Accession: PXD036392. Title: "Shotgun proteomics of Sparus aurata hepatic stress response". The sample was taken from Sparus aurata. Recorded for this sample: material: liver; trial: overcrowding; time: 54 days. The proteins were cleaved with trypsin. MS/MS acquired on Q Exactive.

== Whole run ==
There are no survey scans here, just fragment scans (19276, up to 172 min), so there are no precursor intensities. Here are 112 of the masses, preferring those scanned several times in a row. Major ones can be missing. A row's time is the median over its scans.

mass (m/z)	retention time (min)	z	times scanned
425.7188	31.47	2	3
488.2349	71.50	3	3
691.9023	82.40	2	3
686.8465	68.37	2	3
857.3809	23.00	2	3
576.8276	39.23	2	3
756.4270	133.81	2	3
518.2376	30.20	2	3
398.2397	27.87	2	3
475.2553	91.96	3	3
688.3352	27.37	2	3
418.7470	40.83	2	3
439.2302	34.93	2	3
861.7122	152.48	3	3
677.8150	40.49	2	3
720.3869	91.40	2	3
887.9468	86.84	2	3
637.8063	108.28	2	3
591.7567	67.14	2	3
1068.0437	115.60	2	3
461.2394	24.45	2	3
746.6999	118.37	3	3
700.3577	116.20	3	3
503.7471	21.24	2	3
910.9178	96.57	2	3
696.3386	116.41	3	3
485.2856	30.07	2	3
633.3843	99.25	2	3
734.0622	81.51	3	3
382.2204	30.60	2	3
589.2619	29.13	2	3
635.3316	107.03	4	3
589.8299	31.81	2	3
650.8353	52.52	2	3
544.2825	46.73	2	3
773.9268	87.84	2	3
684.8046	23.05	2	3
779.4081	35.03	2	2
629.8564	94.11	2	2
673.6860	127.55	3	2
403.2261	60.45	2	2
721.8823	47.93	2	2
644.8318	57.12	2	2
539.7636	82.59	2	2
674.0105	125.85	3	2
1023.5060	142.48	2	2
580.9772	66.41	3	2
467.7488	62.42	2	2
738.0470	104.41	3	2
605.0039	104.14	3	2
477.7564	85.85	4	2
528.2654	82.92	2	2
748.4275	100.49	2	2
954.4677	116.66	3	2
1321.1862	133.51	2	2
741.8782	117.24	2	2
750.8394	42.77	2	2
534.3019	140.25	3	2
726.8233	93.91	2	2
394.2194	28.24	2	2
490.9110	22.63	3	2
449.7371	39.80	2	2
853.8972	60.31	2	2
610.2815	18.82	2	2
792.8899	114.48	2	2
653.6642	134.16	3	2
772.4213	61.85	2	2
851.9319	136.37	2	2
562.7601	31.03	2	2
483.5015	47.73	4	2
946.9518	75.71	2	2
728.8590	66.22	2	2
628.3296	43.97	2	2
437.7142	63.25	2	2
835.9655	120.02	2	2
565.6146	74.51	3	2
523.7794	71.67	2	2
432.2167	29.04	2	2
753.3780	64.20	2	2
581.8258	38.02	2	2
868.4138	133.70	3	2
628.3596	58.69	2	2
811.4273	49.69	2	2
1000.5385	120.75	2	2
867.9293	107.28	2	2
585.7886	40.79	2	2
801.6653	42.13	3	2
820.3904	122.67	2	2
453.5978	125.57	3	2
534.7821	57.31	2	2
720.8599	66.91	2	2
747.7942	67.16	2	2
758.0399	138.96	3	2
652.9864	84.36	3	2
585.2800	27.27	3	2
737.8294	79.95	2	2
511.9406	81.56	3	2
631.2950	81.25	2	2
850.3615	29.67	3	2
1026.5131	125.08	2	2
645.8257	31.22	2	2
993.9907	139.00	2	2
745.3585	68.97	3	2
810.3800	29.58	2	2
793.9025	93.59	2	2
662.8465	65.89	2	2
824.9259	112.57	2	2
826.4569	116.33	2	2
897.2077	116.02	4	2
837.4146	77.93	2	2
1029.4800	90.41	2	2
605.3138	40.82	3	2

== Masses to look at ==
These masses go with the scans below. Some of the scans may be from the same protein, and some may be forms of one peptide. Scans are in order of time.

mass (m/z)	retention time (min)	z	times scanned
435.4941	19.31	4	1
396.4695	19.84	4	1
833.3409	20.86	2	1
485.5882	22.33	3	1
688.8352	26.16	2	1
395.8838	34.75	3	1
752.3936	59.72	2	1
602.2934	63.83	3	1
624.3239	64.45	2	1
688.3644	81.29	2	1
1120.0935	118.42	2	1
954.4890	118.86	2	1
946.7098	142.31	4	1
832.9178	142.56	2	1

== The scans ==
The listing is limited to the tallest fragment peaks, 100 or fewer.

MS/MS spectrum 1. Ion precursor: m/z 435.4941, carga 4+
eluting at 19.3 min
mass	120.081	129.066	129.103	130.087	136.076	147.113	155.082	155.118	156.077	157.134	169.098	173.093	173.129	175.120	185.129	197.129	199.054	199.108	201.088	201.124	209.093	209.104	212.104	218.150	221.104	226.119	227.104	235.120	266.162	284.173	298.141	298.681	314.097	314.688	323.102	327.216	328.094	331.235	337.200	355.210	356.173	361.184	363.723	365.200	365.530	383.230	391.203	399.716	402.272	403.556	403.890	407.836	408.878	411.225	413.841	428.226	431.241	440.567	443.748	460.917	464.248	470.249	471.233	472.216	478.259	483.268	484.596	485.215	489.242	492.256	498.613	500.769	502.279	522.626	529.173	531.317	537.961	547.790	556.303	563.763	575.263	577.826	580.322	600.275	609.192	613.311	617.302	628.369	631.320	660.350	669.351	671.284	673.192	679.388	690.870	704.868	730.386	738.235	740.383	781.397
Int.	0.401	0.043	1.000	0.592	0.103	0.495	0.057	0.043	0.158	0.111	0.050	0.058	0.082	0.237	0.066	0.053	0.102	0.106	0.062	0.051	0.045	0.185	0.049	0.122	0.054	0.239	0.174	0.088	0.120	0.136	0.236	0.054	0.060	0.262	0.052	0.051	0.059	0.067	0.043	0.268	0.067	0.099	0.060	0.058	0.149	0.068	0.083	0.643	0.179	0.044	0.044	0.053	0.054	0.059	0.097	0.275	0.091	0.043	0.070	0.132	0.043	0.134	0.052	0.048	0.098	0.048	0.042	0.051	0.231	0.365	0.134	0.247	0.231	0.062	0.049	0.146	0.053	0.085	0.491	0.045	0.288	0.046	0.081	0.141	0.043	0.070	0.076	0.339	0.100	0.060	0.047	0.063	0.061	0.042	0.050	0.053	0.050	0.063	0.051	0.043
Fragment ions:
- 129.10: y1-18
- 130.09: y1-17
- 147.11: y1
- 201.12: y2-17
- 218.15: y2
- 266.16: y5^2+
- 298.14: int. PEA
- 314.69: y6^2+
- 327.22: b3
- 331.24: y3
- 391.20: b7-17^2+
- 399.72: b7^2+
- 402.27: y4
- 403.56: b11^3+
- 403.89: b11^3+ 13C
- 411.23: int. PEAL
- 431.24: precursor-17^4+
- 470.25: b13^3+
- 472.22: int. ARED
- 492.26: b9^2+
- 531.32: y5
- 547.79: b10-17^2+
- 556.30: b10^2+
- 580.32: precursor^3+
- 628.37: y6
- 660.35: b12-18^2+
- 669.35: b12^2+
- 704.87: b13^2+
- 781.40: b7-17
Best match: RAVAREDANKPEALAK (99%)
Source protein: Heterogeneous nuclear ribonucleoprotein A0 (HNRNPA0, A0A671YDI5)

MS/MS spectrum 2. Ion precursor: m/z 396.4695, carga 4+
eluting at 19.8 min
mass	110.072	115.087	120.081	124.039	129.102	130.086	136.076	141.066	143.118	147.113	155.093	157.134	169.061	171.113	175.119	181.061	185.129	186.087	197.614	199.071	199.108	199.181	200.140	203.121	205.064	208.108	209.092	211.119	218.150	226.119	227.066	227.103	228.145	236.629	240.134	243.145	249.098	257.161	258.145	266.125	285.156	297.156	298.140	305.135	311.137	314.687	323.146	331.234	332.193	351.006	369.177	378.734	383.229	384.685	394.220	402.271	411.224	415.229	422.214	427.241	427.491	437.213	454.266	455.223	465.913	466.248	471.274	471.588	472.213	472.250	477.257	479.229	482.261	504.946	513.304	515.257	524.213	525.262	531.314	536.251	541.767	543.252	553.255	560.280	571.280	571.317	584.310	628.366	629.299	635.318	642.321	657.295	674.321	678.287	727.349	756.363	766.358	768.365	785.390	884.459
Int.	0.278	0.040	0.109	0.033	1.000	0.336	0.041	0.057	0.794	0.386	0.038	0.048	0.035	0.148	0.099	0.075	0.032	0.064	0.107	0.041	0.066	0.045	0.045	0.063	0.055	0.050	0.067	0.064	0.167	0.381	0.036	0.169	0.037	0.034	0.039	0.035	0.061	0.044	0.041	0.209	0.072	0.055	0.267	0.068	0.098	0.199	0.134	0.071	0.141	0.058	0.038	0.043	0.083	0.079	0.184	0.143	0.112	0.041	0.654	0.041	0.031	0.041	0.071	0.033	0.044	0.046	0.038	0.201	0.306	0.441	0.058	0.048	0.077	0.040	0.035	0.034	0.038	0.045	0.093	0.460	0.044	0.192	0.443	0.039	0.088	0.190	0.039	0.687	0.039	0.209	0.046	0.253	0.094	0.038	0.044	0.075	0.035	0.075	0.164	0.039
Relative to scan 1, the neutral mass is about 156.10 Da lighter. Shared peaks include scan 1's y1, y2, y3, y4, y5, y6 and y6^2+. Moved by the same mass: that scan's b3 to 171.11 (b2 here).
Fragment ions:
- 129.10: y1-18
- 130.09: y1-17
- 143.12: a2
- 147.11: y1
- 171.11: b2
- 200.14: y2-18
- 218.15: y2
- 298.14: int. PEA
- 314.69: y6^2+
- 331.23: y3
- 378.73: y7^2+
- 402.27: y4
- 411.22: int. PEAL
- 427.24: y8-17^2+
- 471.27: y9^2+
- 471.59: y13^3+
- 472.21: int. ARED
- 482.26: int. PEALA
- 513.30: y5-18
- 531.31: y5
- 584.31: y11-18^2+
- 628.37: y6
- 642.32: b6
Best match: AVAREDANKPEALAK (99%)
Source protein: Heterogeneous nuclear ribonucleoprotein A0 (HNRNPA0, A0A671YDI5)

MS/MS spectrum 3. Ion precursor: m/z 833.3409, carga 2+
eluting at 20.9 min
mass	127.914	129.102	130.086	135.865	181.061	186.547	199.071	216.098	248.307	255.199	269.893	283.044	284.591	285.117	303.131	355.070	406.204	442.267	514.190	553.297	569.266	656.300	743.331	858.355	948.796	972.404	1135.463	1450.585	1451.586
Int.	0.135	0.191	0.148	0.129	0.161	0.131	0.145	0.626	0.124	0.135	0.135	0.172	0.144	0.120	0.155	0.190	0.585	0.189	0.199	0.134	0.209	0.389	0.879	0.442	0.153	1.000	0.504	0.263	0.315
Fragment ions:
- 199.07: b2-17
- 216.10: b2
- 285.12: b3-18
- 303.13: b3
- 406.20: y4
- 514.19: b5-17
- 569.27: y5
- 656.30: y6
- 743.33: y7
- 858.36: y8
- 972.40: y9
- 1135.46: y10
- 1450.59: y13
- 1451.59: y13 13C
Best match: SQSNNYNDSSYSGSR (99%)
Source protein: Store-operated calcium entry-associated regulatory factor (A0A671UXG5)

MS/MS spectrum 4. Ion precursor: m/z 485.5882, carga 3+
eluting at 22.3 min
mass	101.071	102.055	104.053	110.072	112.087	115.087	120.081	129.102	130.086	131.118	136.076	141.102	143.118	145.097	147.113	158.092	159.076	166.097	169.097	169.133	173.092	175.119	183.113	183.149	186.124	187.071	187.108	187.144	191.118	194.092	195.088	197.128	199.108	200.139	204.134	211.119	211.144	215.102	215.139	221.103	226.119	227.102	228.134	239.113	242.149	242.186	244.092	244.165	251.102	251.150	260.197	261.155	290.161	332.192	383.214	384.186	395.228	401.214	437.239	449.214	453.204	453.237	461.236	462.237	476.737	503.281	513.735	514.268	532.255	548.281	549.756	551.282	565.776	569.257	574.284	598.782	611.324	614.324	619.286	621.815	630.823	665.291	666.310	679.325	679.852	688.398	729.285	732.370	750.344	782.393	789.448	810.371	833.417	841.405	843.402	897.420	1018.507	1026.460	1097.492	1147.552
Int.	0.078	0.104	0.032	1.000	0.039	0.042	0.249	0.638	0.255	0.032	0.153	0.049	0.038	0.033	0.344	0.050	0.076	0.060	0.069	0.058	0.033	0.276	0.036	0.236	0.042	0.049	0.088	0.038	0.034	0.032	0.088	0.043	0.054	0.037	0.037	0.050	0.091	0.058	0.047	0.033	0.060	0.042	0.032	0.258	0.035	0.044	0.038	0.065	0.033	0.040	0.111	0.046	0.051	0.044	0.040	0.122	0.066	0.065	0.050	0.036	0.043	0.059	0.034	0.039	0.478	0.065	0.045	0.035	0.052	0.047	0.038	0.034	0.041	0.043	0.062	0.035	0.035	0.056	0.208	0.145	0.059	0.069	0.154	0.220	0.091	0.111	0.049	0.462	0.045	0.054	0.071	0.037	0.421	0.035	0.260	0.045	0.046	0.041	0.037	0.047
Fragment ions:
- 102.06: E immonium
- 129.10: y1-18
- 130.09: y1-17
- 147.11: y1
- 242.19: y2-18
- 260.20: y2
- 395.23: y7^2+
- 401.21: int. TGKN
- 437.24: b4
- 453.24: y12^3+
- 476.74: b9^2+
- 503.28: y4
- 551.28: b5
- 565.78: y10-17^2+
- 569.26: int. PIEND
- 574.28: y10^2+
- 621.82: y11-18^2+
- 630.82: y11^2+
- 666.31: b6
- 688.40: y6
- 789.45: y7
- 1018.51: y9
- 1147.55: y10
Best match: PPIENDTGKNELK (99%)
Source protein: thioredoxin-disulfide reductase (NADPH) (TXNRD3, A0A671UZH0)

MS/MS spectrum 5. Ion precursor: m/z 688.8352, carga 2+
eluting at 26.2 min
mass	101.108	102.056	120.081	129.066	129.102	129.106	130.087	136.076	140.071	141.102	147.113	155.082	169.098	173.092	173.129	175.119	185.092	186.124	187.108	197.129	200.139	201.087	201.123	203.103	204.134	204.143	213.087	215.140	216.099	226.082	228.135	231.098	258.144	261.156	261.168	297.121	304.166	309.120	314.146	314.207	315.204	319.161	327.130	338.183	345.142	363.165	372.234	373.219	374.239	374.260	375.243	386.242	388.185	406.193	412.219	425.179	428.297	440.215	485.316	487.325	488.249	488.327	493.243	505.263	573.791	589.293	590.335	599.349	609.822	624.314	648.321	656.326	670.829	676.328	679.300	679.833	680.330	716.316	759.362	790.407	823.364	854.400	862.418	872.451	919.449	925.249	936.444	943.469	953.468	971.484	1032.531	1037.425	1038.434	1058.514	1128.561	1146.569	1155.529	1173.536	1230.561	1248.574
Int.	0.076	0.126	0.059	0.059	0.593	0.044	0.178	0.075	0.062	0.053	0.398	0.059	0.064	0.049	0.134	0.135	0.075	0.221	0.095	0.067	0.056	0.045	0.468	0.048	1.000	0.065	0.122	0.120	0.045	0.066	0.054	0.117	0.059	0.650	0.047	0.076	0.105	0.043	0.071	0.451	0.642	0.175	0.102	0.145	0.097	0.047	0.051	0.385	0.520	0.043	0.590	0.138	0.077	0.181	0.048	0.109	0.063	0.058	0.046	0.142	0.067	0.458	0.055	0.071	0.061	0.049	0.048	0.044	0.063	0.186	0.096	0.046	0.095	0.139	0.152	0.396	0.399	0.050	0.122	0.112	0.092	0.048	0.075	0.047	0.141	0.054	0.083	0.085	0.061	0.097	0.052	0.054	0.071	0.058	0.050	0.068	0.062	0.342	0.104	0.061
Fragment ions:
- 101.11: K immonium
- 102.06: a1
- 129.10: y1-18
- 130.09: y1-17
- 147.11: y1
- 186.12: y2-18
- 187.11: y2-17
- 203.10: a2
- 204.13: y2
- 213.09: b2-18
- 231.10: b2
- 319.16: y3
- 327.13: b3-18
- 345.14: b3
- 388.19: y4-18
- 406.19: y4
- 440.22: b4-18
- 505.26: y5
- 573.79: y10^2+
- 624.31: y11^2+
- 679.83: precursor-18^2+
- 680.33: precursor-17^2+
- 790.41: y7
- 854.40: b7-18
- 919.45: y8
- 953.47: b8-18
- 971.48: b8
- 1032.53: y9
- 1058.51: b9
- 1128.56: y10-18
- 1146.57: y10
- 1155.53: b10-18
- 1173.54: b10
- 1230.56: b11
Best match: ETNIEREVSDGK (99%)
Source protein: Cellular retinoic acid-binding protein 1 (fabp4a, A0A671U0W9)
Likely interfering peptide: QANQLM[+15.9949]STDPTR, charge 2, m/z 689.33; its peaks: y1 175.12, b3 314.15, y3 373.22, y4 488.25, y5 589.29, y6 676.33, y7 823.36, y8 936.44

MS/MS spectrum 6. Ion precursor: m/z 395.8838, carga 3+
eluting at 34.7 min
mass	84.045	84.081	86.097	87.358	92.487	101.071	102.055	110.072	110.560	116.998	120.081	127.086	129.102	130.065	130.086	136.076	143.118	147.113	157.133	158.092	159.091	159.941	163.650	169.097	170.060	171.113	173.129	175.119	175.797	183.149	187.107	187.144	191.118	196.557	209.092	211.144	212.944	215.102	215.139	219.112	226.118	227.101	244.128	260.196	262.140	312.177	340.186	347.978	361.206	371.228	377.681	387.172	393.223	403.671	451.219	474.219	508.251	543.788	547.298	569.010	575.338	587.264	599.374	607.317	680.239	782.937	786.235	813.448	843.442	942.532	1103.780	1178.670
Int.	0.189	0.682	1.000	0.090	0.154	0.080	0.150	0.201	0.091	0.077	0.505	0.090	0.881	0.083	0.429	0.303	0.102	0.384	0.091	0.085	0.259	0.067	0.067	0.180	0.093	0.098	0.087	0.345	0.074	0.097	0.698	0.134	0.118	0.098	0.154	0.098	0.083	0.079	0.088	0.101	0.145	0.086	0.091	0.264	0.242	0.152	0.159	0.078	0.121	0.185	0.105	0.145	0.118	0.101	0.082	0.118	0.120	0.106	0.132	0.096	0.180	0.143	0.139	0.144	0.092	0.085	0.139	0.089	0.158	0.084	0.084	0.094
Fragment ions:
- 84.05: E-18 immonium
- 84.08: K-17 immonium
- 86.10: L/I immonium
- 102.06: E immonium
- 129.10: y1-18
- 130.09: y1-17
- 147.11: y1
- 187.11: a2
- 215.10: b2
- 260.20: y2
- 340.19: int. EPL
- 371.23: y3-18
- 543.79: y9^2+
- 587.26: b5
- 599.37: y5
- 843.44: y7
Best match: VDKDEPLELK (99%)
Source protein: Cytochrome P450 3A (LOC115579252, A0A671TVE8)

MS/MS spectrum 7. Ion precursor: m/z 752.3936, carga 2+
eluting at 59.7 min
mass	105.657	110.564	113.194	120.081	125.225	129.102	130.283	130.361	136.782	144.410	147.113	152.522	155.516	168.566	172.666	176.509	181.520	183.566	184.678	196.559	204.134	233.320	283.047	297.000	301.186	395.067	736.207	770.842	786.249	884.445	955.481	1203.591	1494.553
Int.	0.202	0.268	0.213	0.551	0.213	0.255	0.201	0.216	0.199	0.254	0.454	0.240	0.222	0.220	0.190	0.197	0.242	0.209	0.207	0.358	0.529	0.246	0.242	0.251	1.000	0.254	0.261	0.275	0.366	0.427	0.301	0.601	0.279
Fragment ions:
- 120.08: F immonium
- 129.10: y1-18
- 147.11: y1
- 204.13: y2
- 301.19: y3
- 884.45: b7
- 955.48: b8
- 1203.59: b10
Best match: RLQEEIDATFPGK (90%)
Source protein: a variant or close relative of Cytochrome P450 3A (LOC115579252, A0A671TVE8)

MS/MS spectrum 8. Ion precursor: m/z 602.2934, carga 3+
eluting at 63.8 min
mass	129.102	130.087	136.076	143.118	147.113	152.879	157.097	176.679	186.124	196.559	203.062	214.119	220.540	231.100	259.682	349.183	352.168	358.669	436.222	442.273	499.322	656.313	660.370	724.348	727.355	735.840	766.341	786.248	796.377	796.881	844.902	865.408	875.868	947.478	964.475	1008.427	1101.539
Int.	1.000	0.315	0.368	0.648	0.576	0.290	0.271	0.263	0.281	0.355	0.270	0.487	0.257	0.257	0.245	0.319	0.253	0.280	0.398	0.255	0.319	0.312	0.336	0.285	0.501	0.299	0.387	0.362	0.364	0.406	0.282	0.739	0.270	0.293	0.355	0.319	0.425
Fragment ions:
- 129.10: y1-18
- 130.09: y1-17
- 147.11: y1
- 186.12: a3
- 214.12: b3
- 436.22: y4
- 766.34: y7
- 796.38: y15^2+
- 796.88: y15^2+ 13C
- 865.41: y8
- 964.48: y9
- 1101.54: y10
Best match: GGVASGFQHVVTNDMSAK (90%)
Source protein: Scinderin like b (scinlb, A0A671XSL8)

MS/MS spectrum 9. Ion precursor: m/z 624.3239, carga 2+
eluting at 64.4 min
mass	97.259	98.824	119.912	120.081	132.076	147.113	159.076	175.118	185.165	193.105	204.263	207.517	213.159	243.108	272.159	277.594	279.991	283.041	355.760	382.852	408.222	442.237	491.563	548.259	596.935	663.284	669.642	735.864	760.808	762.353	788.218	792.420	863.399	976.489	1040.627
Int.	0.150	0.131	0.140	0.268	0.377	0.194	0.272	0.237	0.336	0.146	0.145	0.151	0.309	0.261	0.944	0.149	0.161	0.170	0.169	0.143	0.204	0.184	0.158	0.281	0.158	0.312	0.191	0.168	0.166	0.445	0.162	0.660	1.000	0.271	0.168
Fragment ions:
- 159.08: b2
- 175.12: y1
- 272.16: b3
- 548.26: y4
- 663.28: y5
- 762.35: y6
- 863.40: y7
- 976.49: y8
Best match: TGLITVDQMNR (99%)
Source protein: Programmed cell death protein 4 (pdcd4a, A0A671X7B3)

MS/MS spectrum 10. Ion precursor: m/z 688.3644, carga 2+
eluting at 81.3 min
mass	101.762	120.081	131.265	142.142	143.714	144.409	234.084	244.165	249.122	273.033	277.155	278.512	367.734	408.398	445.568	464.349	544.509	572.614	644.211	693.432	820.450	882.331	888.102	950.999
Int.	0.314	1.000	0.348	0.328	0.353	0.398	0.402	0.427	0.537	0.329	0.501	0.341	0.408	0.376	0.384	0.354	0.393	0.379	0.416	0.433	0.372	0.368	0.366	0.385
Fragment ions:
- 120.08: F immonium
- 244.17: y2
- 249.12: b2
Best match: FTNGTVLAVNDPK (60%); else none of these (40%)
Source protein: Uncharacterized LOC115568729 (LOC115568729, A0A671XXE2), if the peptide is right

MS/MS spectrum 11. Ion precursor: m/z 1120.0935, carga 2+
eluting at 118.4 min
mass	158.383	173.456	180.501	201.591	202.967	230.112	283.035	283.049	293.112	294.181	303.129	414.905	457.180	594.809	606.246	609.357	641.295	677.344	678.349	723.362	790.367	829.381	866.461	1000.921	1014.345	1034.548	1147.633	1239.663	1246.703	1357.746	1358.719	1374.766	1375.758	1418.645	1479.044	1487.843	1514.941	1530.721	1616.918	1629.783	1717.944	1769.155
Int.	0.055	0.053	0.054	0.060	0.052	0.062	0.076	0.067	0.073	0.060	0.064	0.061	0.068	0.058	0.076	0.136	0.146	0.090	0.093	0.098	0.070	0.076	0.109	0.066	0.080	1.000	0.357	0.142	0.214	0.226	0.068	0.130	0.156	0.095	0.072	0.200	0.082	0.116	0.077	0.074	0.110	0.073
Fragment ions:
- 230.11: int. TQ
- 294.18: y2
- 303.13: int. SNT
- 606.25: b6-18
- 609.36: y5
- 866.46: y8
- 1034.55: y10
- 1147.63: y11
- 1246.70: y12
- 1357.75: y13-17
- 1374.77: y13
- 1375.76: y13 13C
- 1487.84: y14
Best match: GYSNTTQIQVLPAGAETTLFK (90%)
Source protein: Scinderin like b (scinlb, A0A671XSL8)

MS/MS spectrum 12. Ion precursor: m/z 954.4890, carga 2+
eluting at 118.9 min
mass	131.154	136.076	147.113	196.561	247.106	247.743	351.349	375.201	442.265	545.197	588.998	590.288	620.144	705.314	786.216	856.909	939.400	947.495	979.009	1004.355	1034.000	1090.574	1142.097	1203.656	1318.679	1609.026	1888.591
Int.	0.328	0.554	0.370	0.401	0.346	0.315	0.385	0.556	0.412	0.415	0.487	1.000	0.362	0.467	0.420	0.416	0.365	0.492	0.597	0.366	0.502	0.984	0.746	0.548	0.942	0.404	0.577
Fragment ions:
- 147.11: y1
- 375.20: y3
- 590.29: y5
- 705.31: y6
- 1090.57: b9
- 1203.66: b10
- 1318.68: b11
Best match: SRVDFLQLMIDSQNNK (90%)
Source protein: Cytochrome P450 3A (LOC115579252, A0A671TVE8)

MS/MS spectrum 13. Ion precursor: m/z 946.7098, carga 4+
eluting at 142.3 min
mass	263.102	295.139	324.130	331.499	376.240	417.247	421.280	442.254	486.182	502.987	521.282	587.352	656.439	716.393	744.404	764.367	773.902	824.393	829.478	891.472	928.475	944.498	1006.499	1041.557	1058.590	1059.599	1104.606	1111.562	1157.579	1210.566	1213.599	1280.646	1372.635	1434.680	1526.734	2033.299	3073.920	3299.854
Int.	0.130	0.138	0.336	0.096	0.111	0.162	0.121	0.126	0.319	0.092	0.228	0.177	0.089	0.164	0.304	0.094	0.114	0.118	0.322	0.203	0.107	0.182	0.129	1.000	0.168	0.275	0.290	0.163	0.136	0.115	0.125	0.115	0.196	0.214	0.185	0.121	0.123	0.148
Fragment ions:
- 263.10: int. FD
- 324.13: b3
- 417.25: y3
- 421.28: int. PPLL
- 486.18: int. PSEGD
- 521.28: y9^2+
- 587.35: y5
- 716.39: y6
- 744.40: b7
- 829.48: y7
- 891.47: b8
- 944.50: y8
- 1006.50: b9
- 1041.56: y9
- 1213.60: y11
- 1434.68: b13
- 1526.73: y14
Best match: AHDPPLLFDLEADPSEHYPLPSEGDPDLEAVLER (90%)
Source protein: Arylsulfatase A (ARSA, A0A671Y7G6)

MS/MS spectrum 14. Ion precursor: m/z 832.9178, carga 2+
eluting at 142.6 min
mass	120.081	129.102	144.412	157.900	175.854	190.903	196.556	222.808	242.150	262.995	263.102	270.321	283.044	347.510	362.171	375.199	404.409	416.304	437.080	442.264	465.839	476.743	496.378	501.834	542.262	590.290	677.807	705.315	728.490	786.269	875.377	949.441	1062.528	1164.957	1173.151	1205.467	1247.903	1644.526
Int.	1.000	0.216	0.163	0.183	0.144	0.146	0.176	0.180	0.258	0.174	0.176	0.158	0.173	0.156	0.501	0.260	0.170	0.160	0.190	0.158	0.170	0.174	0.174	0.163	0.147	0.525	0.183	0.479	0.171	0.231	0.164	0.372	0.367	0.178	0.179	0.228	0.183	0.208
Relative to scan 12, the neutral mass is about 243.14 Da lighter. Shared peaks include scan 12's y3, y5 and y6.
Fragment ions:
- 120.08: F immonium
- 129.10: y1-18
- 362.17: b3
- 375.20: y3
- 590.29: y5
- 705.32: y6
- 949.44: y8
- 1062.53: y9
Best match: VDFLQLMIDSQNNK (90%)
Source protein: Cytochrome P450 3A (LOC115579252, A0A671TVE8)

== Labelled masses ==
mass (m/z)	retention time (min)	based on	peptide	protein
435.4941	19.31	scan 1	RAVAREDANKPEALAK	HNRNPA0
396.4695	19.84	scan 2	AVAREDANKPEALAK	HNRNPA0
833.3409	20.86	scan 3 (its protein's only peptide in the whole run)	SQSNNYNDSSYSGSR	Store-operated calcium entry-associated regulatory factor (A0A671UXG5) (rests on one peptide)
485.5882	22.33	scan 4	PPIENDTGKNELK	TXNRD3
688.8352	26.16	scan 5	ETNIEREVSDGK	fabp4a
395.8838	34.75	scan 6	VDKDEPLELK	Cytochrome P450 3A (A0A671TVE8)
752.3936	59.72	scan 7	RLQEEIDATFPGK	a variant or close relative of Cytochrome P450 3A (A0A671TVE8)
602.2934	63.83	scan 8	GGVASGFQHVVTNDMSAK	scinlb
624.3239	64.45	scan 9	TGLITVDQMNR	pdcd4a
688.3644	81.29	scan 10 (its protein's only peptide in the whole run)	FTNGTVLAVNDPK (uncertain)	Uncharacterized LOC115568729 (A0A671XXE2), if the peptide is right (rests on one peptide)
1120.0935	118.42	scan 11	GYSNTTQIQVLPAGAETTLFK	scinlb
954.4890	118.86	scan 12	SRVDFLQLMIDSQNNK	Cytochrome P450 3A (A0A671TVE8)
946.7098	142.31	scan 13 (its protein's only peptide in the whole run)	AHDPPLLFDLEADPSEHYPLPSEGDPDLEAVLER	ARSA (rests on one peptide)
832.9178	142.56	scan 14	VDFLQLMIDSQNNK	Cytochrome P450 3A (A0A671TVE8)

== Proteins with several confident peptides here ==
- Scans 1 and 2: 2 peptides of Heterogeneous nuclear ribonucleoprotein A0 (HNRNPA0, A0A671YDI5). These scans cover residues 80-95 of its 194 residues.
- Scans 6, 7, 12 and 14: 4 peptides of Cytochrome P450 3A (LOC115579252, A0A671TVE8) or of its close relatives.
- Scans 8 and 11: 2 peptides of Scinderin like b (scinlb, A0A671XSL8). These scans cover residues 141-158 and 341-361 of its 747 residues.